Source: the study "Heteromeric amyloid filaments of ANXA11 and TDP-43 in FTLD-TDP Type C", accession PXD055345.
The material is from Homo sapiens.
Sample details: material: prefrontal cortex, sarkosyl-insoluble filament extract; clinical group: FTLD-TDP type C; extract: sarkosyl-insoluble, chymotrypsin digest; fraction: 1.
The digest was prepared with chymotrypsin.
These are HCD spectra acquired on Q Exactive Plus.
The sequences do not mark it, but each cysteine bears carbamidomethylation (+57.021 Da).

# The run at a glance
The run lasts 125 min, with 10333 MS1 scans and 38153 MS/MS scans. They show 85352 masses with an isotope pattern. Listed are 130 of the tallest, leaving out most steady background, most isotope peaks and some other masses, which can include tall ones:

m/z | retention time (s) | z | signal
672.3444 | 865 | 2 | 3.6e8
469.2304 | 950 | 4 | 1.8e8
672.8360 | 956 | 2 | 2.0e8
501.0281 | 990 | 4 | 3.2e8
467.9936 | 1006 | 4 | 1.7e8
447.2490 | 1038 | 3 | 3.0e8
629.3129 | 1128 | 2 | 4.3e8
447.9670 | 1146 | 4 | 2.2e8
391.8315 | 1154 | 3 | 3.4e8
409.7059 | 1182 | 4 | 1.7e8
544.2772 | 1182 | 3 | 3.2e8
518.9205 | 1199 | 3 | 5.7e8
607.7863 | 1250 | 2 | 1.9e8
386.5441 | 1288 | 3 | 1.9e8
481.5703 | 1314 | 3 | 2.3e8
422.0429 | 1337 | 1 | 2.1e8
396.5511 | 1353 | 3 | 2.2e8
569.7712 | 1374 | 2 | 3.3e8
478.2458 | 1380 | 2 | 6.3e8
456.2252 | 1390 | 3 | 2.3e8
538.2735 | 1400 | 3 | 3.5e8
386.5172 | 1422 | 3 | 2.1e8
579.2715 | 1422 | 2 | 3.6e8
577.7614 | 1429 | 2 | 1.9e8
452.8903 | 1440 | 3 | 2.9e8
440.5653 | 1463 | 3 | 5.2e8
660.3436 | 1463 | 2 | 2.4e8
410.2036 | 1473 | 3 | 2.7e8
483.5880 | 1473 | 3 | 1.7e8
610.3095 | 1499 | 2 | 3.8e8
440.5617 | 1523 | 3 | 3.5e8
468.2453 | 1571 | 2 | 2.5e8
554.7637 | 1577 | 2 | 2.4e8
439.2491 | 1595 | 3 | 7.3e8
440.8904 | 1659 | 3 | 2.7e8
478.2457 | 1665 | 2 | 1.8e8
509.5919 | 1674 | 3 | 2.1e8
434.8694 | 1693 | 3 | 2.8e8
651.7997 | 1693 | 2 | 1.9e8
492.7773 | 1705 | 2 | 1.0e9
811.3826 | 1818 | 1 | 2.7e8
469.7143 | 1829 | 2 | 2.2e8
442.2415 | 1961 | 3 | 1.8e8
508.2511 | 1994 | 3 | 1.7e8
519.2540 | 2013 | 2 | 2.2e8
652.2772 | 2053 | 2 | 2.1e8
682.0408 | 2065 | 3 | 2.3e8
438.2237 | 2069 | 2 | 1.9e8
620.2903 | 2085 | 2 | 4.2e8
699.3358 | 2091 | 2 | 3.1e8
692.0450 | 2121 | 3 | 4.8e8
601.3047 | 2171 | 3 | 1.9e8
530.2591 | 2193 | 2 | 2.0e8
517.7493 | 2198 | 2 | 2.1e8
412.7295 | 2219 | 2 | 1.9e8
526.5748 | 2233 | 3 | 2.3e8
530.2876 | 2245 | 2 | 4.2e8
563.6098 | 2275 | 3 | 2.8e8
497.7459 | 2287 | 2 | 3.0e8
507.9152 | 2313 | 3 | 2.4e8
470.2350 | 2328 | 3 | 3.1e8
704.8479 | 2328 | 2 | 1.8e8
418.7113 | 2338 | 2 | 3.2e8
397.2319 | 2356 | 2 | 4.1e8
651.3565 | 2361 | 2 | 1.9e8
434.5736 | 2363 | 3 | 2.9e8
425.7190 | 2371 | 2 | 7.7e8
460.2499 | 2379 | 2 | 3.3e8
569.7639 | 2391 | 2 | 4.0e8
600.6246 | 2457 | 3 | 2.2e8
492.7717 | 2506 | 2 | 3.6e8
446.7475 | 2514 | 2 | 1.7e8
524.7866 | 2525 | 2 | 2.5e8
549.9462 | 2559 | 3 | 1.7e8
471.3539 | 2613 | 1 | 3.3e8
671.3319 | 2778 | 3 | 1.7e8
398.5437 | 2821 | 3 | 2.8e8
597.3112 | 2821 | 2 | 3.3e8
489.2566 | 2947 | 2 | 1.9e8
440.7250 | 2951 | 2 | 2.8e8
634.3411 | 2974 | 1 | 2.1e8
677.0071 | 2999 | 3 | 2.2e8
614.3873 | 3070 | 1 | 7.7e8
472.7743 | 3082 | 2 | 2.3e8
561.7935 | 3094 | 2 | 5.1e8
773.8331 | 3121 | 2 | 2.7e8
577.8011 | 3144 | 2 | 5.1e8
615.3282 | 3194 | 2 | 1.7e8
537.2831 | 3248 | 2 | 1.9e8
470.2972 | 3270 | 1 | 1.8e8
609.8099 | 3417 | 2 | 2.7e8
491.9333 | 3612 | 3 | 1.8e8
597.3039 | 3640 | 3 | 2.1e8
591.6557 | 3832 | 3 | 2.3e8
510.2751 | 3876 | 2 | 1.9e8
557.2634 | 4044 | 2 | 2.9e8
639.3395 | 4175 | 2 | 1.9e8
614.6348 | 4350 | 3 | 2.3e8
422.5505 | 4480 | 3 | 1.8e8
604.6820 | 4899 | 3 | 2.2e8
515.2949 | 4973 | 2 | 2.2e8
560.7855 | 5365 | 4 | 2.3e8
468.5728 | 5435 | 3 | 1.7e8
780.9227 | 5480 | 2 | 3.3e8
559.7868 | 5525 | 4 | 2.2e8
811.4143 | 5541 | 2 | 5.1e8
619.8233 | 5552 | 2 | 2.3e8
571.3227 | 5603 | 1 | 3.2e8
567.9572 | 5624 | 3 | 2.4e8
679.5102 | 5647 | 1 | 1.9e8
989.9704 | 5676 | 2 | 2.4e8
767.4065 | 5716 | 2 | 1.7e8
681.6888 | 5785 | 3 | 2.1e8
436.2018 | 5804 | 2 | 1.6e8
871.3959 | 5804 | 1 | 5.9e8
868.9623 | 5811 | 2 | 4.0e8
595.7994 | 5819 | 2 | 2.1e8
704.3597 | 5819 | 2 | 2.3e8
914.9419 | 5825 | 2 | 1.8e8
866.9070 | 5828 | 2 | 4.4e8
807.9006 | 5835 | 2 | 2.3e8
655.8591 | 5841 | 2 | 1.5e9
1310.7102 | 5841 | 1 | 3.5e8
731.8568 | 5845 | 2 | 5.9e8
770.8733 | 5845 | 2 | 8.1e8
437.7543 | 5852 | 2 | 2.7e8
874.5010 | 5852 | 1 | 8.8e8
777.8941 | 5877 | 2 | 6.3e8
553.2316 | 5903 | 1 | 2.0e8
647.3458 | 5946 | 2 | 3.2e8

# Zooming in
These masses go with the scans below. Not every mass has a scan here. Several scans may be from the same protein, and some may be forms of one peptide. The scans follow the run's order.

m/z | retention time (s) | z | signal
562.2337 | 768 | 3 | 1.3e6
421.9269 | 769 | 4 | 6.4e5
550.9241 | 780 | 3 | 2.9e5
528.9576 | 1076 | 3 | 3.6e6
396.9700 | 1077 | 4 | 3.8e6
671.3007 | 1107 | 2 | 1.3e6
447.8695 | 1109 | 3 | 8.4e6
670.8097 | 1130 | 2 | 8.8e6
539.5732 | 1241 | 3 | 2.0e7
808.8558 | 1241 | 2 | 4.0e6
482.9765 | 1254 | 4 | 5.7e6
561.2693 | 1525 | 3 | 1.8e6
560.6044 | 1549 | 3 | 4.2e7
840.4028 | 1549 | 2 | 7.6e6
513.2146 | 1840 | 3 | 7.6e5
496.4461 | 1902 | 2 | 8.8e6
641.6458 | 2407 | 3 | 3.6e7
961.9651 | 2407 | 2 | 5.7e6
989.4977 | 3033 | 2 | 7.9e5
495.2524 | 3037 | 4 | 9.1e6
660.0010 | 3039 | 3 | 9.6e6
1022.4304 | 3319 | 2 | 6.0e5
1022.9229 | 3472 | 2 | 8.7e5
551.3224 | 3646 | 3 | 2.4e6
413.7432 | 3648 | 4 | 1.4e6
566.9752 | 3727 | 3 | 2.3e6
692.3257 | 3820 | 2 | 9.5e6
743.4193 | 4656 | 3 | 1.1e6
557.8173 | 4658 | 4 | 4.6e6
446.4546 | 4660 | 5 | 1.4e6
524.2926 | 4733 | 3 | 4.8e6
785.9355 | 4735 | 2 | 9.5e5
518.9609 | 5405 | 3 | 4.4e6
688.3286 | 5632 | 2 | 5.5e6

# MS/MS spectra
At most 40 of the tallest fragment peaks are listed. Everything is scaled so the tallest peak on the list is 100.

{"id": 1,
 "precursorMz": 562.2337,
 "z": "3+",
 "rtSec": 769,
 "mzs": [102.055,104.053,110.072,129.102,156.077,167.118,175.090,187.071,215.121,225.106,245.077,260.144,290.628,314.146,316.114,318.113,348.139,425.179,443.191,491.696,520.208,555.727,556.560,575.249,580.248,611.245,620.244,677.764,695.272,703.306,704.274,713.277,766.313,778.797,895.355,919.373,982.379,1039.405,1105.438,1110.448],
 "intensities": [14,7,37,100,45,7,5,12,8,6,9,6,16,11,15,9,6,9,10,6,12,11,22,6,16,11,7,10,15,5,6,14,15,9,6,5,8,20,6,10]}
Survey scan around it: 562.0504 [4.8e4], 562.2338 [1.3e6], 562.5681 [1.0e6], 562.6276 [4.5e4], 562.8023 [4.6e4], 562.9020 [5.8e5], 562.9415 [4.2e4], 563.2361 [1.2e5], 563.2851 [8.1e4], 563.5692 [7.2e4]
Putative peptide: KMADEAGSEADHEGTH
Probability correct: 99%
Source protein: Fibrinogen alpha chain (FGA, P02671)
Assignments: {"y(1)": 156.077, "y(3)": 314.146, "y(4)": 443.191, "y(5)": 580.248, "y(5)^2": 290.628, "y(6)": 695.272, "y(6)^2": 348.139, "y(7)": 766.313, "y(8)": 895.355, "y(9)": 982.379, "y(9)^2": 491.696, "y(10)": 1039.405, "y(10)^2": 520.208, "y(11)": 1110.448, "y(11)^2": 555.727, "y(12)^2": 620.244, "y(13)^2": 677.764, "y(14)^2": 713.277, "y(15)^2": 778.797, "b(2)": 260.144, "b(5)": 575.249, "b(7)": 703.306, "b(9)": 919.373, "b(11)": 1105.438, "y(4)-H2O": 425.179, "y(12)-H2O^2": 611.245, "y(14)-H2O^2": 704.274, "prec-NH3^3": 556.560, "int(AD)": 187.071, "int(DE)": 245.077, "int(ADE)": 316.114, "int(MAD)": 318.113, "immonium E": 102.055, "immonium M": 104.053, "immonium H": 110.072}

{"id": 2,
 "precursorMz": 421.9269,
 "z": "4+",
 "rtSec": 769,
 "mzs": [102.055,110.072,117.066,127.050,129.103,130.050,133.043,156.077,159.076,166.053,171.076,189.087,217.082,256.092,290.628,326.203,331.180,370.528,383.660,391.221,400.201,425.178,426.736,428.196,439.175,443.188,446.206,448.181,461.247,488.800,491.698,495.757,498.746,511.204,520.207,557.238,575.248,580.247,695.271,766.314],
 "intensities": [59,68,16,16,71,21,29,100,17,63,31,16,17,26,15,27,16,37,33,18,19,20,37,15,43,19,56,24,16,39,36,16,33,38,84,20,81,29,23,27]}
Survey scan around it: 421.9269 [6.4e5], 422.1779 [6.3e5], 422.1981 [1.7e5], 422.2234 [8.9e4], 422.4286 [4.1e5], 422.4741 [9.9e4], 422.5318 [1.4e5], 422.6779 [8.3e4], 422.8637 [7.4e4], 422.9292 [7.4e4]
The same neutral mass as scan 1, in a different charge state and at about the same time. The peaks in common include that scan's y(1), y(4), y(5), y(5)^2, y(6), y(7), y(9)^2 and y(10)^2.
Putative peptide: KMADEAGSEADHEGTH
Probability correct: 99%
Source protein: Fibrinogen alpha chain (FGA, P02671)
Assignments: {"y(1)": 156.077, "y(4)": 443.188, "y(5)": 580.247, "y(5)^2": 290.628, "y(6)": 695.271, "y(7)": 766.314, "y(7)^2": 383.660, "y(8)^2": 448.181, "y(9)^2": 491.698, "y(10)^2": 520.207, "b(3)": 331.180, "b(4)": 446.206, "b(5)": 575.248, "y(4)-H2O": 425.178, "y(8)-H2O^2": 439.175, "y(10)-H2O^2": 511.204, "b(4)-H2O": 428.196, "b(5)-H2O": 557.238, "int(GT)": 159.076, "int(SE-CO)": 189.087, "int(SE)": 217.082, "immonium E": 102.055, "immonium H": 110.072}

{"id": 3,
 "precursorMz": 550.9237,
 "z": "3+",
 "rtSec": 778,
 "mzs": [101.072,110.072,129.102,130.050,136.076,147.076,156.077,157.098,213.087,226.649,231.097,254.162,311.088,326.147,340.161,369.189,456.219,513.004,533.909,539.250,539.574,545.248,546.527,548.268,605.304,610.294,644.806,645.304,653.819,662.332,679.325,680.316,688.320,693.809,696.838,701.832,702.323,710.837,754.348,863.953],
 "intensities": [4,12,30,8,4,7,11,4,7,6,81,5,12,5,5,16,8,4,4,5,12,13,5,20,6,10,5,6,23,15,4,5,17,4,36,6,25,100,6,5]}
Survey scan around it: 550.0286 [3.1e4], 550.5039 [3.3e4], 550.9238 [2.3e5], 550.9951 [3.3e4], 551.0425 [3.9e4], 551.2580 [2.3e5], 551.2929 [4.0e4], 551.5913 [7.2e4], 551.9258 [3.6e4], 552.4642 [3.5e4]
Putative peptide: RPDSPGSGNARPNNPD
Probability correct: 99%
Source protein: Fibrinogen alpha chain (FGA, P02671)
Assignments: {"y(2)": 231.097, "b(2)": 254.162, "b(3)": 369.189, "b(4)": 456.219, "b(6)": 610.294, "b(8)": 754.348, "b(11)^2": 548.268, "b(13)^2": 653.819, "b(14)^2": 710.837, "y(2)-H2O": 213.087, "b(7)-H2O^2": 340.161, "b(13)-H2O^2": 644.806, "b(13)-NH3^2": 645.304, "b(14)-H2O^2": 701.832, "b(14)-NH3^2": 702.323, "prec-NH3^3": 545.248, "int(PNN)": 326.147}

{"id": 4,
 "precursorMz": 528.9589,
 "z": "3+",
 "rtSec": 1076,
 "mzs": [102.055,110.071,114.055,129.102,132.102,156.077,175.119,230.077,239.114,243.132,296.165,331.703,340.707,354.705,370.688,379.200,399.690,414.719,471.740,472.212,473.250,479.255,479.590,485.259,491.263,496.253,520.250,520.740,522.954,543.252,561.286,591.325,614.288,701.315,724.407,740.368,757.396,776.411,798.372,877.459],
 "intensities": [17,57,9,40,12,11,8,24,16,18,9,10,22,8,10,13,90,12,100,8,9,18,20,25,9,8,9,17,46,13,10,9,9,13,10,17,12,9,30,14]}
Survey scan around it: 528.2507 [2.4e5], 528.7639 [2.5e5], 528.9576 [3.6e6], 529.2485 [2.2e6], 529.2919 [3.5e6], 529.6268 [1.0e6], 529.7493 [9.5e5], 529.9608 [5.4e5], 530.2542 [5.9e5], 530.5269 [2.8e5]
Putative peptide: HTEKLVTSKGDKEL
Probability correct: 99%
Source protein: Fibrinogen alpha chain (FGA, P02671)
Assignments: {"y(1)": 132.102, "y(5)": 561.286, "y(7)": 776.411, "y(8)": 877.459, "y(13)^2": 724.407, "b(2)": 239.114, "b(4)": 496.253, "b(6)^2": 354.705, "y(2)-H2O": 243.132, "b(5)-H2O": 591.325, "b(5)-H2O^2": 296.165, "prec-H2O^3": 522.954, "immonium E": 102.055, "immonium H": 110.071}

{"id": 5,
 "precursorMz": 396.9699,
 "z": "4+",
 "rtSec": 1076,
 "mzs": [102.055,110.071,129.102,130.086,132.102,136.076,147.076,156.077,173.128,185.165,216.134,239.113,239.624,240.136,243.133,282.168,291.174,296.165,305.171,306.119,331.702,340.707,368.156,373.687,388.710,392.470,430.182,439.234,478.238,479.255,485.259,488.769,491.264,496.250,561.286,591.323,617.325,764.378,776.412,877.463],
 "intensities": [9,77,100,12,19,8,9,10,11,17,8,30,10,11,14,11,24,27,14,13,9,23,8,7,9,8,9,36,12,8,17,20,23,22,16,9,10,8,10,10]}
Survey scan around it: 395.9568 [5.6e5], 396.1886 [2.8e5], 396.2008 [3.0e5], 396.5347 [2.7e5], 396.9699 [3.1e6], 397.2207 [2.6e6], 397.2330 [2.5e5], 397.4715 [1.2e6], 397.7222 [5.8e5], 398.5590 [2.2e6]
The same neutral mass as scan 4, in a different charge state and at about the same time. The peaks in common include that scan's b(2), b(4), y(1), y(5), y(7) and y(8).
Putative peptide: HTEKLVTSKGDKEL
Probability correct: 99%
Source protein: Fibrinogen alpha chain (FGA, P02671)
Assignments: {"y(1)": 132.102, "y(5)": 561.286, "y(7)": 776.412, "y(7)^2": 388.710, "y(8)": 877.463, "y(8)^2": 439.234, "y(9)^2": 488.769, "b(2)": 239.113, "b(3)": 368.156, "b(4)": 496.250, "b(5)^2": 305.171, "b(13)^3": 485.259, "y(2)-H2O": 243.133, "b(4)-H2O": 478.238, "b(4)-H2O^2": 239.624, "b(5)-H2O": 591.323, "b(5)-H2O^2": 296.165, "prec-H2O^4": 392.470, "int(SK)": 216.134, "immonium E": 102.055, "immonium H": 110.071}

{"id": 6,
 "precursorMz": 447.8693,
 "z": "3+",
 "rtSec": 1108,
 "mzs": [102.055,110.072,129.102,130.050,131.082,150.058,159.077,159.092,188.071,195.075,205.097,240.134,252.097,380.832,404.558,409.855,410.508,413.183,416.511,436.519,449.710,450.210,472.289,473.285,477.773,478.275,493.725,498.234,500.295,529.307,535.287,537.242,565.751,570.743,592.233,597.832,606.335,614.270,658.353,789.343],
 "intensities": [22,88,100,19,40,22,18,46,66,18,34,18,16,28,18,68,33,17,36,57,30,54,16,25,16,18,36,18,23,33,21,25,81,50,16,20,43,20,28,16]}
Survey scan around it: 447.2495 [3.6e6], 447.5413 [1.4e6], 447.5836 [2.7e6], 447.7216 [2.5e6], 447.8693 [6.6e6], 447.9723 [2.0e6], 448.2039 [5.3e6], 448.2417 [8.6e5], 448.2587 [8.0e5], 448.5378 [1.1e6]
Putative peptide: NPGSSERGSAGHW
Probability correct: 99%
Source protein: Fibrinogen alpha chain (FGA, P02671)
Assignments: {"y(1)": 205.097, "y(6)": 614.270, "y(8)^2": 450.210, "y(9)^2": 493.725, "y(10)^2": 537.242, "y(11)^2": 565.751, "y(12)^3": 409.855, "b(2)-NH3": 195.075, "b(3)-NH3": 252.097, "immonium E": 102.055, "immonium H": 110.072, "immonium W": 159.092}

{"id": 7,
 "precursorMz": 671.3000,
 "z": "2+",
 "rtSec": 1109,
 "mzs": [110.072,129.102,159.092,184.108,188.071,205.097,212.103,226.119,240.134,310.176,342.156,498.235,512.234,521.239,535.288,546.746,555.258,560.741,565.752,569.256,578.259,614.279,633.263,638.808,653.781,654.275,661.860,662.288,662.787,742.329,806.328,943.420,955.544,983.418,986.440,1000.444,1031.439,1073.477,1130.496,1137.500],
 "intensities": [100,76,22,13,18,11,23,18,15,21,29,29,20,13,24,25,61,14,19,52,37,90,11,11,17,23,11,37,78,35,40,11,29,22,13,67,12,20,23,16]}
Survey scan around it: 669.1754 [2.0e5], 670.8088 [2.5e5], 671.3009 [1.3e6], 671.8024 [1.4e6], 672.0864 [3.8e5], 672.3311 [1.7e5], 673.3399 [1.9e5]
Putative peptide: NPGSSERGSAGHW
Probability correct: 99%
Source protein: Fibrinogen alpha chain (FGA, P02671)
Assignments: {"y(1)": 205.097, "y(2)": 342.156, "y(9)": 986.440, "y(10)": 1073.477, "y(11)": 1130.496, "y(11)^2": 565.752, "b(2)": 212.103, "b(10)": 943.420, "b(11)": 1000.444, "b(12)": 1137.500, "b(12)^2": 569.256, "b(11)-NH3": 983.418, "b(12)-NH3^2": 560.741, "a(2)": 184.108, "prec-NH3^2": 662.787, "immonium H": 110.072, "immonium W": 159.092}

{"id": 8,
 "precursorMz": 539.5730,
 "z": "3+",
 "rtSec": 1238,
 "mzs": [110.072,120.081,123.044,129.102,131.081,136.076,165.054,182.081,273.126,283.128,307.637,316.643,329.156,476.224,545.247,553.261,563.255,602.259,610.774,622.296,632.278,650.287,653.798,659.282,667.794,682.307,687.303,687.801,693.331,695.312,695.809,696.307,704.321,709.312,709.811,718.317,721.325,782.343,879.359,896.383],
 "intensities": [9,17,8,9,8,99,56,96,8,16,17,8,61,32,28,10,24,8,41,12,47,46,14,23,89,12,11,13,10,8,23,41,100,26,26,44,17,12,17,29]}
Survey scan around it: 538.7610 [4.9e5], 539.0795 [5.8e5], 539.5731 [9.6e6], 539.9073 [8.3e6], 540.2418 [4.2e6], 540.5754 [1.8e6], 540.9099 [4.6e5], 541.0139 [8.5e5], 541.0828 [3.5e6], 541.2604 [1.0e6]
Putative peptide: RGDFSSANNRDNTY
Probability correct: 99%
Source protein: Fibrinogen alpha chain (FGA, P02671)
Assignments: {"y(1)": 182.081, "y(2)": 283.128, "y(6)": 782.343, "y(7)": 896.383, "b(3)": 329.156, "b(4)": 476.224, "b(5)": 563.255, "b(6)": 650.287, "b(7)": 721.325, "b(10)^2": 553.261, "b(11)^2": 610.774, "b(12)^2": 667.794, "b(13)^2": 718.317, "y(7)-NH3": 879.359, "b(5)-H2O": 545.247, "b(5)-H2O^2": 273.126, "b(6)-H2O": 632.278, "b(6)-H2O^2": 316.643, "b(11)-NH3^2": 602.259, "b(12)-NH3^2": 659.282, "b(13)-H2O^2": 709.312, "b(13)-NH3^2": 709.811, "a(6)": 622.296, "a(7)": 693.331, "immonium F": 120.081, "immonium Y": 136.076}

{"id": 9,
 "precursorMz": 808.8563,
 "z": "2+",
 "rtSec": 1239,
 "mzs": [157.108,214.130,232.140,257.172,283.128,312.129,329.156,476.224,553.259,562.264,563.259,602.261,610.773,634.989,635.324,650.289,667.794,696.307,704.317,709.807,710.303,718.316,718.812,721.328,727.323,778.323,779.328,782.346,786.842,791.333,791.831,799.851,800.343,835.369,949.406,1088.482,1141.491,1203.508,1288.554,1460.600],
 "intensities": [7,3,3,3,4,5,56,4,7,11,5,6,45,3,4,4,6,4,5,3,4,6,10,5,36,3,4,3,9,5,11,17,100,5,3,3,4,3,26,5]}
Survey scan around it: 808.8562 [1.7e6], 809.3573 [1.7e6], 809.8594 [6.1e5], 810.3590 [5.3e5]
Same neutral mass as scan 8, in a different charge state and at about the same time. Recurring here: that scan's b(6), b(7), b(10)^2, b(11)^2, b(12)^2, b(13)^2, y(2) and y(6).
Putative peptide: RGDFSSANNRDNTY
Probability correct: 99%
Source protein: Fibrinogen alpha chain (FGA, P02671)
Assignments: {"y(2)": 283.128, "y(6)": 782.346, "y(10)": 1141.491, "y(11)": 1288.554, "y(13)": 1460.600, "b(2)": 214.130, "b(3)": 329.156, "b(4)": 476.224, "b(5)": 563.259, "b(6)": 650.289, "b(7)": 721.328, "b(8)": 835.369, "b(9)": 949.406, "b(10)^2": 553.259, "b(11)^2": 610.773, "b(12)^2": 667.794, "b(13)^2": 718.316, "b(3)-NH3": 312.129, "b(10)-NH3": 1088.482, "b(11)-NH3": 1203.508, "b(11)-NH3^2": 602.261, "b(13)-NH3^2": 709.807, "prec-H2O^2": 799.851, "prec-NH3^2": 800.343, "b(13)-NH3^2+i": 710.303}

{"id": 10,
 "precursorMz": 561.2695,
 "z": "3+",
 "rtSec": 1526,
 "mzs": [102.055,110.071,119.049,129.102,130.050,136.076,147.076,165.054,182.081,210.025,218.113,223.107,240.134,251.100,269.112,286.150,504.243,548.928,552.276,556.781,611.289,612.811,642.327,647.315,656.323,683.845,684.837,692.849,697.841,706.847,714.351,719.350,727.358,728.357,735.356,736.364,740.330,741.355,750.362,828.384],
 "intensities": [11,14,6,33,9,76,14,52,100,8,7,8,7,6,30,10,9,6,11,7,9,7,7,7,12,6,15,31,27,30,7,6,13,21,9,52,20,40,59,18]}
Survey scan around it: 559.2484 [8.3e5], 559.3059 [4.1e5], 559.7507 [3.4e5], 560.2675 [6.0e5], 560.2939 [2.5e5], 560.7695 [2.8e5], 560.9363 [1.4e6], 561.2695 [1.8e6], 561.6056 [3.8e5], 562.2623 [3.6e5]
Putative peptide: ERPGGNEITRGGSTSY selected as M+1
Probability correct: 99%
Source protein: Fibrinogen alpha chain (FGA, P02671)
Assignments: {"y(1)": 182.081, "y(2)": 269.112, "y(8)": 828.384, "b(2)": 286.150, "b(6)": 611.289, "b(7)": 740.330, "b(12)^2": 612.811, "b(13)^2": 656.323, "b(14)^2": 706.847, "b(15)^2": 750.362, "y(2)-H2O": 251.100, "b(13)-H2O^2": 647.315, "b(14)-H2O^2": 697.841, "b(15)-H2O^2": 741.355, "a(1)": 102.055, "immonium Y": 136.076}

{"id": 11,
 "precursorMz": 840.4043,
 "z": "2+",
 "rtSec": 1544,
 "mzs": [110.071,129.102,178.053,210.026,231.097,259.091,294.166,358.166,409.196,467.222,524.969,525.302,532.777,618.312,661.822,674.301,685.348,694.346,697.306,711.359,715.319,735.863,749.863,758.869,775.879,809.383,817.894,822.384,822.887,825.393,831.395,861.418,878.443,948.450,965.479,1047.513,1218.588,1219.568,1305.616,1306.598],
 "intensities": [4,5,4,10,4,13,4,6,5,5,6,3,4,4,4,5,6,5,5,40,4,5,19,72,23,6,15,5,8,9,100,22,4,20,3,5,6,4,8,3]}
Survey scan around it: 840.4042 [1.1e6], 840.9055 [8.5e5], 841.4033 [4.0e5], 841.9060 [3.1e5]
Putative peptide: EEVSGNVSPGTRREY
Probability correct: 99%
Source protein: Fibrinogen alpha chain (FGA, P02671)
Assignments: {"y(3)": 467.222, "y(7)": 878.443, "y(8)": 965.479, "y(9)^2": 532.777, "y(11)^2": 618.312, "y(12)^2": 661.822, "y(13)^2": 711.359, "y(14)^2": 775.879, "b(2)": 259.091, "b(3)": 358.166, "b(7)": 715.319, "b(13)^2": 685.348, "b(14)^2": 749.863, "y(7)-NH3": 861.418, "y(8)-NH3": 948.450, "y(9)-NH3": 1047.513, "y(11)-NH3": 1218.588, "y(12)-NH3": 1305.616, "b(7)-H2O": 697.306, "a(2)": 231.097, "prec-H2O^2": 831.395}

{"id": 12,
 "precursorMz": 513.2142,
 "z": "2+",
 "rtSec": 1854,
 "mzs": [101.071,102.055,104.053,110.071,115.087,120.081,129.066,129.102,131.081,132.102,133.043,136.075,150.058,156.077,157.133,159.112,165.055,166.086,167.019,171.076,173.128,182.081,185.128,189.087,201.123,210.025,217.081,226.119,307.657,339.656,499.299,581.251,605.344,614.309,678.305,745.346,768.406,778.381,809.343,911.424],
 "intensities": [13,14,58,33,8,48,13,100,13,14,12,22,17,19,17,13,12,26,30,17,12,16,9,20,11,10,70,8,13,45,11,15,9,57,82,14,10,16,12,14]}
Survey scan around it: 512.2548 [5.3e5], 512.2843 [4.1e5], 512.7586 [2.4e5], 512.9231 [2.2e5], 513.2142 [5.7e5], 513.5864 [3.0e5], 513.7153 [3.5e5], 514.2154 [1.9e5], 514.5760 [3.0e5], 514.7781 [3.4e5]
Putative peptide: TDMPQM[Oxidation]RM
Probability correct: 75%
Runners-up: another sequence or form - 25%
Source protein: Fibrinogen alpha chain (FGA, P02671), if the peptide is right
Assignments: {"y(1)": 150.058, "y(4)": 581.251, "y(5)": 678.305, "y(5)^2": 339.656, "y(6)": 809.343, "b(2)": 217.081, "y(5)-CH4SO": 614.309, "y(5)-CH4SO^2": 307.657, "y(6)-CH4SO": 745.346, "a(2)": 189.087, "immonium Q": 101.071, "immonium M": 104.053}

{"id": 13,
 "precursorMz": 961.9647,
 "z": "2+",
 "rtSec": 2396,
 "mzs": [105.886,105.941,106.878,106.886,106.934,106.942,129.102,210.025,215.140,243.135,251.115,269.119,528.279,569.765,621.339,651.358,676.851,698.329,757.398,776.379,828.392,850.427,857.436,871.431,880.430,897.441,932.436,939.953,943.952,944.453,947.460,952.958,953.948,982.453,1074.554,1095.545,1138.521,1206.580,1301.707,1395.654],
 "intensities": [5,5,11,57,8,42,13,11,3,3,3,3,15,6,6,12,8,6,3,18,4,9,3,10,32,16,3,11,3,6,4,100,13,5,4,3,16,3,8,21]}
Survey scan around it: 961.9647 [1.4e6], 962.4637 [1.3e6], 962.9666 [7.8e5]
Putative peptide: ELERPGGNEITRGGSTSY
Probability correct: 90%
Source protein: Fibrinogen alpha chain (FGA, P02671)
Assignments: {"y(8)": 828.392, "y(14)": 1395.654, "y(14)^2": 698.329, "y(15)^2": 776.379, "y(17)^2": 897.441, "b(2)": 243.135, "b(4)": 528.279, "b(9)": 982.453, "b(10)": 1095.545, "b(12)^2": 676.851, "b(17)^2": 871.431, "a(2)": 215.140, "prec-H2O^2": 952.958}

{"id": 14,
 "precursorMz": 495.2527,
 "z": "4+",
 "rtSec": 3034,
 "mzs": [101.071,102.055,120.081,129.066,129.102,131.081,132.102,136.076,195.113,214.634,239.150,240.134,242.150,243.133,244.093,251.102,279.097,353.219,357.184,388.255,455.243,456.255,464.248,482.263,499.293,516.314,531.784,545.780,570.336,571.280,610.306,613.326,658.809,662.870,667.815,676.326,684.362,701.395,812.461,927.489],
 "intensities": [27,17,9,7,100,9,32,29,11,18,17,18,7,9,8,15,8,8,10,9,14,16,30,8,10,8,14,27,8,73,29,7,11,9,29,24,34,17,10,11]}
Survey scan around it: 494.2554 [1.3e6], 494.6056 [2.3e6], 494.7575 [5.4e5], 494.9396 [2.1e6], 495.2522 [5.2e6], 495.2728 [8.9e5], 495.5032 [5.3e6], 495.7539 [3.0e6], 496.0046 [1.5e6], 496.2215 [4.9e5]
Putative peptide: AREVDLKDYEDQQKQL
Probability correct: 99%
Source protein: Fibrinogen alpha chain (FGA, P02671)
Assignments: {"y(1)": 132.102, "y(3)": 388.255, "y(4)": 516.314, "b(3)": 357.184, "b(4)": 456.255, "b(5)": 571.280, "b(6)": 684.362, "b(7)": 812.461, "b(8)": 927.489, "b(8)^2": 464.248, "b(9)^2": 545.780, "b(10)^2": 610.306, "b(11)^2": 667.815, "y(2)-H2O": 242.150, "y(2)-NH3": 243.133, "b(8)-H2O^2": 455.243, "b(11)-H2O^2": 658.809, "int(DQ)": 244.093, "int(DY-CO)": 251.102, "int(DY)": 279.097, "immonium Q": 101.071, "immonium E": 102.055, "immonium Y": 136.076}

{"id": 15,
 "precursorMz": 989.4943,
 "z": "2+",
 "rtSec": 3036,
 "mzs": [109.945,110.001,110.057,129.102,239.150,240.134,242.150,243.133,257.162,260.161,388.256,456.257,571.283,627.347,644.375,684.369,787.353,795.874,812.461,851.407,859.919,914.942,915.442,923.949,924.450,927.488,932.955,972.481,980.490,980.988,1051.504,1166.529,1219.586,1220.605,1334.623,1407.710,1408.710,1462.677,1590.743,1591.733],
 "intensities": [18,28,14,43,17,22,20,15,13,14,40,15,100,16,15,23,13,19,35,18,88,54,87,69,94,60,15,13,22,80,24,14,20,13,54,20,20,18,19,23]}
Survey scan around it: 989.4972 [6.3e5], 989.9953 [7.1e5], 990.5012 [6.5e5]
The same neutral mass as scan 14, in a different charge state and at about the same time. Shared peaks include scan 14's b(4), b(5), b(6), b(7), b(8) and y(3).
Putative peptide: AREVDLKDYEDQQKQL
Probability correct: 99%
Source protein: Fibrinogen alpha chain (FGA, P02671)
Assignments: {"y(2)": 260.161, "y(3)": 388.256, "y(5)": 644.375, "y(8)": 1051.504, "y(9)": 1166.529, "y(11)": 1407.710, "b(4)": 456.257, "b(5)": 571.283, "b(6)": 684.369, "b(7)": 812.461, "b(8)": 927.488, "b(10)": 1219.586, "b(11)": 1334.623, "b(12)": 1462.677, "b(13)": 1590.743, "b(13)^2": 795.874, "b(14)^2": 859.919, "b(15)^2": 923.949, "y(2)-H2O": 242.150, "y(2)-NH3": 243.133, "y(5)-NH3": 627.347, "b(13)-NH3^2": 787.353, "b(14)-NH3^2": 851.407, "b(15)-H2O^2": 914.942, "b(15)-NH3^2": 915.442, "prec-H2O^2": 980.490, "prec-NH3^2": 980.988, "int(QK)": 257.162, "b(15)^2+i": 924.450, "y(11)+i": 1408.710, "b(13)+i": 1591.733}

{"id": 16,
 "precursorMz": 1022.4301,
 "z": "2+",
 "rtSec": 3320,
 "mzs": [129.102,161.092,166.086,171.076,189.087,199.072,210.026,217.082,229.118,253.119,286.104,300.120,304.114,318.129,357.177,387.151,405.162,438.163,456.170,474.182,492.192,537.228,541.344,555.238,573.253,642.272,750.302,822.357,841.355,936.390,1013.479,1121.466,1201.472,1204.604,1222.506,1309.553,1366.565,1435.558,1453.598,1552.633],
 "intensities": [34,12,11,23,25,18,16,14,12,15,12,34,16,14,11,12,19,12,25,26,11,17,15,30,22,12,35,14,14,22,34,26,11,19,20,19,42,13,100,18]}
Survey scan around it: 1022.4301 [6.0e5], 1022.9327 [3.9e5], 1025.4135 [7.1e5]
Putative peptide: TSESSVSGSTGQWHSESGSF
Probability correct: 99%
Source protein: Fibrinogen alpha chain (FGA, P02671)
Assignments: {"y(1)": 166.086, "y(2)": 253.119, "y(7)": 750.302, "y(8)": 936.390, "y(10)": 1121.466, "y(11)": 1222.506, "y(12)": 1309.553, "y(13)": 1366.565, "y(14)": 1453.598, "b(2)": 189.087, "b(3)": 318.129, "b(4)": 405.162, "b(5)": 492.192, "b(9)": 822.357, "b(2)-H2O": 171.076, "b(3)-H2O": 300.120, "b(4)-H2O": 387.151, "b(5)-H2O": 474.182, "b(6)-H2O": 573.253, "a(2)": 161.092, "int(SE-H2O)": 199.072, "int(SE)": 217.082, "int(SES-H2O)": 286.104, "int(SES)": 304.114}

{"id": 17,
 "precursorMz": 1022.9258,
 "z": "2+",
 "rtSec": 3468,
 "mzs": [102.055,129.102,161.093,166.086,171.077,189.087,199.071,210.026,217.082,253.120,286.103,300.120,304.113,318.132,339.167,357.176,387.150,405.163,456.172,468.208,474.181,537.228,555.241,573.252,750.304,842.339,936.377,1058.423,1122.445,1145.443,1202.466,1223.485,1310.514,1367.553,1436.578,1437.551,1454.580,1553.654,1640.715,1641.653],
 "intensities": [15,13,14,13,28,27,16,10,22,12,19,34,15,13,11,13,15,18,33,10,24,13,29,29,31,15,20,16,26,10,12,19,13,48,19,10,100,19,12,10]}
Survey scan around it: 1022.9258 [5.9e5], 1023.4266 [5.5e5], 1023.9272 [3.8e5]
Relative to scan 16, this peptide measures about 0.99 Da heavier. The peaks in common include that scan's b(2), b(3), b(4), y(1), y(2), y(7) and y(8). Moved by the same mass: scan 16's y(10) to 1122.445, y(11) to 1223.485, y(13) to 1367.553, y(14) to 1454.580.
Putative peptide: TSESSVSGSTGQ[Deamidated]WHSESGSF
Probability correct: 95%
Source protein: Fibrinogen alpha chain (FGA, P02671)
Assignments: {"y(1)": 166.086, "y(2)": 253.120, "y(7)": 750.304, "y(8)": 936.377, "y(10)": 1122.445, "y(11)": 1223.485, "y(12)": 1310.514, "y(13)": 1367.553, "y(14)": 1454.580, "y(15)": 1553.654, "b(2)": 189.087, "b(3)": 318.132, "b(4)": 405.163, "y(14)-H2O": 1436.578, "y(14)-NH3": 1437.551, "b(2)-H2O": 171.077, "b(3)-H2O": 300.120, "b(4)-H2O": 387.150, "b(5)-H2O": 474.181, "b(6)-H2O": 573.252, "a(2)": 161.093, "int(SE-H2O)": 199.071, "int(SE)": 217.082, "int(SES-H2O)": 286.103, "int(SES)": 304.113, "immonium E": 102.055}

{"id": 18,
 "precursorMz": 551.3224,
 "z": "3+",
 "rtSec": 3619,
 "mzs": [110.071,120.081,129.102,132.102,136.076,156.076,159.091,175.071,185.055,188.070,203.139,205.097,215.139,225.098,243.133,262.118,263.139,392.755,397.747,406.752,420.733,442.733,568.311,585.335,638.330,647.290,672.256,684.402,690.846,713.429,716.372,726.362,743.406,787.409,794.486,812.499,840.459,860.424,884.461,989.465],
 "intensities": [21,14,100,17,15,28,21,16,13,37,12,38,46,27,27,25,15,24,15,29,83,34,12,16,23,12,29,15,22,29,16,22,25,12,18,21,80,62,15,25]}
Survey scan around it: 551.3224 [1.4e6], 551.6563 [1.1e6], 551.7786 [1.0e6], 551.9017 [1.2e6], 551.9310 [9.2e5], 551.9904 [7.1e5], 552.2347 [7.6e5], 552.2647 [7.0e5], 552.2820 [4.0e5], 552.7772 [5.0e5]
Putative peptide: KSQLQKVPPEWKAL
Probability correct: 90%
Source protein: Fibrinogen alpha chain (FGA, P02671)
Assignments: {"y(1)": 132.102, "y(2)": 203.139, "y(6)": 743.406, "y(7)": 840.459, "y(7)^2": 420.733, "b(5)": 585.335, "b(6)": 713.429, "b(7)": 812.499, "b(7)^2": 406.752, "b(5)-NH3": 568.311, "b(7)-H2O": 794.486, "b(7)-H2O^2": 397.747, "int(PPEWK)": 638.330, "immonium W": 159.091}

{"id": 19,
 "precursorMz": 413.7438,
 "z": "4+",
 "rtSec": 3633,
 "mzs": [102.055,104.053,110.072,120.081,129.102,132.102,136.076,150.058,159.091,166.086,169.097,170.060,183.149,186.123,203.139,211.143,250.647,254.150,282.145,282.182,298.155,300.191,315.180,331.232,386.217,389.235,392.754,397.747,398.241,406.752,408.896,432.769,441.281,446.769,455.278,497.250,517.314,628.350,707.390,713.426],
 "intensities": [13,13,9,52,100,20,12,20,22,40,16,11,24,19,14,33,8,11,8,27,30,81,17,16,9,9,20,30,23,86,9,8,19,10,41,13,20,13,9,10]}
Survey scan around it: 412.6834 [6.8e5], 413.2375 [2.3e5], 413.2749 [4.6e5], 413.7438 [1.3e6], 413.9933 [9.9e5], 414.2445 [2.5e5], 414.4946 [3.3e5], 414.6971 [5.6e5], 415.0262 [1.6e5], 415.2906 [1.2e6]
The same neutral mass as scan 18, at another charge and at about the same time. Recurring here: that scan's b(6), b(7)^2, y(1) and y(2).
Putative peptide: KSQLQKVPPEWKAL
Probability correct: 99%
Source protein: Fibrinogen alpha chain (FGA, P02671)
Assignments: {"y(1)": 132.102, "y(2)": 203.139, "y(3)": 331.232, "y(4)": 517.314, "b(6)": 713.426, "b(7)^2": 406.752, "b(8)^2": 455.278, "y(4)-NH3^2": 250.647, "y(5)-H2O": 628.350, "b(7)-H2O^2": 397.747, "b(7)-NH3^2": 398.241, "b(8)-NH3^2": 446.769, "int(WKA)": 386.217, "immonium E": 102.055, "immonium W": 159.091}

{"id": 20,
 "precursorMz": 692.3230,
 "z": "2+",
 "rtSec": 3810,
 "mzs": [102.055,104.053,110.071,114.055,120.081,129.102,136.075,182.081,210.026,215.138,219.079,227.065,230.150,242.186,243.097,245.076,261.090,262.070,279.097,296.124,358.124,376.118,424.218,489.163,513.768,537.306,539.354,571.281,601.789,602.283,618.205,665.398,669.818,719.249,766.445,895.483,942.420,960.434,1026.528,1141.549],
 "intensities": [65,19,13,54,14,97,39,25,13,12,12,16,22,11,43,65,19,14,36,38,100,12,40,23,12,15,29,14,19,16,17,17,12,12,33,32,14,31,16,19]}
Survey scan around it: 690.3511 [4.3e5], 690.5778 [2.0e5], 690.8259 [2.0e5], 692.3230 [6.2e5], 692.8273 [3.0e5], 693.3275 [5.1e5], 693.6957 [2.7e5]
Putative peptide: [Acetyl]-AEDMETKIKNY
Probability correct: 99%
Source protein: Cytochrome c oxidase subunit 6B1 (COX6B1, P14854)
Assignments: {"y(1)": 182.081, "y(2)": 296.124, "y(3)": 424.218, "y(4)": 537.306, "y(5)": 665.398, "y(6)": 766.445, "y(7)": 895.483, "y(8)": 1026.528, "y(8)^2": 513.768, "y(9)": 1141.549, "y(9)^2": 571.281, "b(1)": 114.055, "b(2)": 243.097, "b(3)": 358.124, "b(4)": 489.163, "b(5)": 618.205, "b(6)": 719.249, "b(8)": 960.434, "b(10)^2": 601.789, "y(2)-NH3": 279.097, "b(8)-H2O": 942.420, "int(ED-H2O)": 227.065, "int(TK)": 230.150, "int(KI)": 242.186, "int(ED)": 245.076, "int(ME)": 261.090, "int(EDM)": 376.118, "immonium E": 102.055, "immonium M": 104.053, "immonium Y": 136.075}

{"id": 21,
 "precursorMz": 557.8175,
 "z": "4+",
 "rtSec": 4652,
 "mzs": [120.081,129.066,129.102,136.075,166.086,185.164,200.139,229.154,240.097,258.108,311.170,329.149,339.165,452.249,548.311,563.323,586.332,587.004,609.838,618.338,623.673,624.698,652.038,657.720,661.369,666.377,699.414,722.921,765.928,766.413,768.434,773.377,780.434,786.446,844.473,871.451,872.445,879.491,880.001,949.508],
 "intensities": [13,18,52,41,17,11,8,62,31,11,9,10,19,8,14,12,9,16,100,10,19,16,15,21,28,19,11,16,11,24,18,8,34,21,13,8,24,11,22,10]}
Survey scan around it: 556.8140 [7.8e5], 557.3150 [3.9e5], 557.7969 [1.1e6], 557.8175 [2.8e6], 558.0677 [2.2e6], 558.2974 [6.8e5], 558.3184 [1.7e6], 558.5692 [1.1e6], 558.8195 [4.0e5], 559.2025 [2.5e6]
Putative peptide: EQVIAKDLLPSRDRQHLPL
Probability correct: 99%
Source protein: Fibrinogen alpha chain (FGA, P02671)
Assignments: {"y(2)": 229.154, "y(10)^2": 609.838, "y(11)^2": 666.377, "y(12)^2": 722.921, "y(13)^2": 780.434, "y(14)^3": 563.323, "y(15)^2": 880.001, "y(15)^3": 587.004, "y(16)^3": 624.698, "y(17)^3": 657.720, "b(2)": 258.108, "b(2)-H2O": 240.097, "b(3)-H2O": 339.165, "b(4)-H2O": 452.249, "b(7)-H2O": 766.413, "b(8)-H2O": 879.491, "int(AK)": 200.139}
Likely co-fragmented peptide: RLGSATISYF/2 at m/z 557.80, with y(1) 166.086, y(2) 329.149, b(6) 586.332, b(7) 699.414, b(8) 786.446, b(9) 949.508

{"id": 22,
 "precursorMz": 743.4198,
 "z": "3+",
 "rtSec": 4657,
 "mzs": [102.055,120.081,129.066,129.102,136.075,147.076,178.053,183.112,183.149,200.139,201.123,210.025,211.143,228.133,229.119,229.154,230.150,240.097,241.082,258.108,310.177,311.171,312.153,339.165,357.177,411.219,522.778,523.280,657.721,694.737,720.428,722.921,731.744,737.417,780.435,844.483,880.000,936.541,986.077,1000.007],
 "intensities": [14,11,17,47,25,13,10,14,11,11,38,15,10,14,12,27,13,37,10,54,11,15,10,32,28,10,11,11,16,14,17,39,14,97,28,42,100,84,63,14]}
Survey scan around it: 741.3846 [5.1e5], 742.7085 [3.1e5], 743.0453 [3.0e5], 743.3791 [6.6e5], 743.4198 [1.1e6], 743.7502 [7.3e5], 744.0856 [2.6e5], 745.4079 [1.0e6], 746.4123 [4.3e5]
Same neutral mass as scan 21, at another charge and at about the same time. Recurring here: that scan's b(2), y(2), y(12)^2, y(13)^2, y(15)^2 and y(17)^3.
Putative peptide: EQVIAKDLLPSRDRQHLPL
Probability correct: 90%
Source protein: Fibrinogen alpha chain (FGA, P02671)
Assignments: {"y(2)": 229.154, "y(12)^2": 722.921, "y(13)^2": 780.435, "y(14)^2": 844.483, "y(15)^2": 880.000, "y(16)^2": 936.541, "y(17)^2": 986.077, "y(17)^3": 657.721, "b(2)": 258.108, "b(3)": 357.177, "y(2)-H2O": 211.143, "b(2)-H2O": 240.097, "b(2)-NH3": 241.082, "b(3)-H2O": 339.165, "a(1)": 102.055, "prec-H2O^3": 737.417, "int(AK)": 200.139, "int(DL-CO)": 201.123, "int(QV)": 228.133, "int(DL)": 229.119}

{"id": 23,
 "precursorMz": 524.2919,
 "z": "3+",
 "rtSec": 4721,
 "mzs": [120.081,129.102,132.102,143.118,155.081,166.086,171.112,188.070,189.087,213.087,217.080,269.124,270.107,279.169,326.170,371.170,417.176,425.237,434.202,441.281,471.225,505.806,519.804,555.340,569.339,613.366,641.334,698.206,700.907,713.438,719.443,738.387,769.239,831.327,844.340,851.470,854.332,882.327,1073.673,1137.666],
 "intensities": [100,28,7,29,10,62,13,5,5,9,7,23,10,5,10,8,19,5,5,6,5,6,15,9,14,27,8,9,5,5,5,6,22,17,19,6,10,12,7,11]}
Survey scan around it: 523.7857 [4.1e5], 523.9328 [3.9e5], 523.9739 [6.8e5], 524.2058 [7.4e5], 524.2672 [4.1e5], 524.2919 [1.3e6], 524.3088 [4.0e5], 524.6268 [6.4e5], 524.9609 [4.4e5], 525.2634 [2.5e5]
Putative peptide: IKM[Oxidation]KPVPDLVPGNF
Probability correct: 90%
Source protein: Fibrinogen alpha chain (FGA, P02671)
Assignments: {"y(1)": 166.086, "y(4)": 434.202, "b(6)": 713.438, "b(9)^2": 519.804, "b(10)": 1137.666, "b(10)^2": 569.339, "y(4)-NH3": 417.176, "b(10)-CH4SO": 1073.673, "int(PGN)": 269.124, "int(PDL)": 326.170, "int(VPDL)": 425.237, "immonium F": 120.081}

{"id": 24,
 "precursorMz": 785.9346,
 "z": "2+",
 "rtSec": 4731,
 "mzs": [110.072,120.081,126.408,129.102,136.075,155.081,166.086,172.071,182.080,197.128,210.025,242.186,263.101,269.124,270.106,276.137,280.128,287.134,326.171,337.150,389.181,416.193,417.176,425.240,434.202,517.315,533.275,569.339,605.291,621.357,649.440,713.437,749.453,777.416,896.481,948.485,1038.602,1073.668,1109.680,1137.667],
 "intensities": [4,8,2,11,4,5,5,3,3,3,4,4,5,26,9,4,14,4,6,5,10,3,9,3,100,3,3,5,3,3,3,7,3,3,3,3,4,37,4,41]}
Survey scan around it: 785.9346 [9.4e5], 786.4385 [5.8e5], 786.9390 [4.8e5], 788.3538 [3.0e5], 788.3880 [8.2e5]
The same neutral mass as scan 23, in a different charge state and at about the same time. Recurring here: that scan's b(6), b(10), b(10)^2, y(1) and y(4).
Putative peptide: IKM[Oxidation]KPVPDLVPGNF
Probability correct: 99%
Source protein: Fibrinogen alpha chain (FGA, P02671)
Assignments: {"y(1)": 166.086, "y(2)": 280.128, "y(3)": 337.150, "y(4)": 434.202, "y(5)": 533.275, "b(2)": 242.186, "b(4)": 517.315, "b(6)": 713.437, "b(9)": 1038.602, "b(10)": 1137.667, "b(10)^2": 569.339, "y(2)-NH3": 263.101, "y(4)-H2O": 416.193, "y(4)-NH3": 417.176, "b(6)-CH4SO": 649.440, "b(10)-CH4SO": 1073.668, "a(10)": 1109.680, "prec-NH3^2": 777.416, "int(PG)": 155.081, "int(GN)": 172.071, "int(PV)": 197.128, "int(PGN)": 269.124, "int(KM[Oxidation])": 276.137, "int(PDL)": 326.171, "int(VPDL)": 425.240, "int(PVPDLV)": 621.357, "immonium F": 120.081}

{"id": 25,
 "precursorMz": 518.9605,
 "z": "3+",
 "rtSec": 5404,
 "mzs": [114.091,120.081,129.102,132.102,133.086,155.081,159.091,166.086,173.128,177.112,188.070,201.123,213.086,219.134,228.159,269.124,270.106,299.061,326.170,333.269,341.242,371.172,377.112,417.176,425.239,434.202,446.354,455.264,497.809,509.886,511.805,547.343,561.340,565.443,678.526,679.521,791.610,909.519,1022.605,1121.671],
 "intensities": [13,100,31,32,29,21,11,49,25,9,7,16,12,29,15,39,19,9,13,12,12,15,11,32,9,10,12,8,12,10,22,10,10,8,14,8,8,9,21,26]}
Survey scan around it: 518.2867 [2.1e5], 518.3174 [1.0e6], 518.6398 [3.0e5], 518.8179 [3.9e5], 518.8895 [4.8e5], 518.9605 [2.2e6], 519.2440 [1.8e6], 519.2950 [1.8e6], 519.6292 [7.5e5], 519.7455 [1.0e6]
Compared with scan 23, this peptide measures about 15.99 Da lighter. Recurring here: that scan's y(1) and y(4). Shifted by that mass, divided by the ion's charge: scan 23's b(9)^2 to 511.805, b(10) to 1121.671, b(10)^2 to 561.340.
Putative peptide: IKMKPVPDLVPGNF
Probability correct: 90%
Source protein: Fibrinogen alpha chain (FGA, P02671)
Assignments: {"y(1)": 166.086, "y(4)": 434.202, "b(8)": 909.519, "b(8)^2": 455.264, "b(9)": 1022.605, "b(9)^2": 511.805, "b(10)": 1121.671, "b(10)^2": 561.340, "y(4)-NH3": 417.176, "int(PGN)": 269.124, "int(PDL)": 326.170, "int(VPDL)": 425.239, "immonium F": 120.081}

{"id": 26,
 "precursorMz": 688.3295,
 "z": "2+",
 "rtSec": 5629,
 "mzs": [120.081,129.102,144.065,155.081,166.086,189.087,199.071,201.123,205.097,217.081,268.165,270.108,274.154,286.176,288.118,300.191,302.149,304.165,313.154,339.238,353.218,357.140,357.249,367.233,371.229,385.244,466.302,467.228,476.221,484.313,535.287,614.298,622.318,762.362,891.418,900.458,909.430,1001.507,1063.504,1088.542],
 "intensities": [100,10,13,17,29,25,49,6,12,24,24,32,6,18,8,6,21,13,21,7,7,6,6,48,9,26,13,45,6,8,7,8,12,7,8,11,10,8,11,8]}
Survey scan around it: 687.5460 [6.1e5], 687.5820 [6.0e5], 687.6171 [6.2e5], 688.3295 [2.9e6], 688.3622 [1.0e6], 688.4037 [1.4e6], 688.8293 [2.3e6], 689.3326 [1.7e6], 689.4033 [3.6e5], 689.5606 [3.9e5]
Putative peptide: DTASTGKTFPGFF
Probability correct: 99%
Source protein: Fibrinogen alpha chain (FGA, P02671)
Assignments: {"y(1)": 166.086, "y(2)": 313.154, "y(4)": 467.228, "y(5)": 614.298, "y(8)": 900.458, "y(9)": 1001.507, "y(10)": 1088.542, "b(2)": 217.081, "b(3)": 288.118, "b(8)": 762.362, "b(9)": 909.430, "b(11)": 1063.504, "b(2)-H2O": 199.071, "b(3)-H2O": 270.108, "b(4)-H2O": 357.140, "b(9)-H2O": 891.418, "a(2)": 189.087, "int(PG)": 155.081, "int(GF)": 205.097, "int(FPG)": 302.149, "immonium F": 120.081}

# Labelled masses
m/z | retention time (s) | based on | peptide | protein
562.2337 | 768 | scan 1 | KMADEAGSEADHEGTH | FGA
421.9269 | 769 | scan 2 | KMADEAGSEADHEGTH | FGA
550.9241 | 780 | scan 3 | RPDSPGSGNARPNNPD | FGA
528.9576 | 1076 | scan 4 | HTEKLVTSKGDKEL | FGA
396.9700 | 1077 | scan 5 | HTEKLVTSKGDKEL | FGA
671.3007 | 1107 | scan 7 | NPGSSERGSAGHW | FGA
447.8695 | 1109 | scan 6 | NPGSSERGSAGHW | FGA
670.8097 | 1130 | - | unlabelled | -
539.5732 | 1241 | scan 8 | RGDFSSANNRDNTY | FGA
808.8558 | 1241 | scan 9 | RGDFSSANNRDNTY | FGA
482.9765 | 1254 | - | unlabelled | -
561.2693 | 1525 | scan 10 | ERPGGNEITRGGSTSY selected as M+1 | FGA
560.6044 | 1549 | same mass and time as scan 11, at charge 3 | EEVSGNVSPGTRREY | FGA
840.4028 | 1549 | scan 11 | EEVSGNVSPGTRREY | FGA
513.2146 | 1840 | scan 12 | TDMPQM[Oxidation]RM (uncertain) | FGA, if the peptide is right
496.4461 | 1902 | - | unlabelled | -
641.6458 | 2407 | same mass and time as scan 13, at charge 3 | ELERPGGNEITRGGSTSY | FGA
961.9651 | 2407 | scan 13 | ELERPGGNEITRGGSTSY | FGA
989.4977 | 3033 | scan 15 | AREVDLKDYEDQQKQL | FGA
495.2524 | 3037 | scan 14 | AREVDLKDYEDQQKQL | FGA
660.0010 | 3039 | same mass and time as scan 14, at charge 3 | AREVDLKDYEDQQKQL | FGA
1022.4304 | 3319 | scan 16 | TSESSVSGSTGQWHSESGSF | FGA
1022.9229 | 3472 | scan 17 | TSESSVSGSTGQ[Deamidated]WHSESGSF | FGA
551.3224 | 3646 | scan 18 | KSQLQKVPPEWKAL | FGA
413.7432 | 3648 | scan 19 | KSQLQKVPPEWKAL | FGA
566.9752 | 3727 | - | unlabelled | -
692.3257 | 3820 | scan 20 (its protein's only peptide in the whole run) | [Acetyl]-AEDMETKIKNY | COX6B1 (rests on one peptide)
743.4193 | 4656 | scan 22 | EQVIAKDLLPSRDRQHLPL | FGA
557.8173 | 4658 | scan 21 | EQVIAKDLLPSRDRQHLPL | FGA
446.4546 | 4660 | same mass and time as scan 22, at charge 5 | EQVIAKDLLPSRDRQHLPL | FGA
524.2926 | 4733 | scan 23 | IKM[Oxidation]KPVPDLVPGNF | FGA
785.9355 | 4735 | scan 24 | IKM[Oxidation]KPVPDLVPGNF | FGA
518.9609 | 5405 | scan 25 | IKMKPVPDLVPGNF | FGA
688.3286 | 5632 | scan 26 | DTASTGKTFPGFF | FGA

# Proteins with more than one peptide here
- Scans 1, 2, 3, 4, 5, 6, 7, 8, 9, 10, 11, 13, 14, 15, 16, 17, 18, 19, 21, 22, 23, 24, 25 and 26: 14 peptides of Fibrinogen alpha chain (FGA, P02671). These scans cover residues 114-127, 189-251, 260-277, 361-409, 414-442, 521-533 and 602-617 of its 866 residues. Scan 12 may belong here too.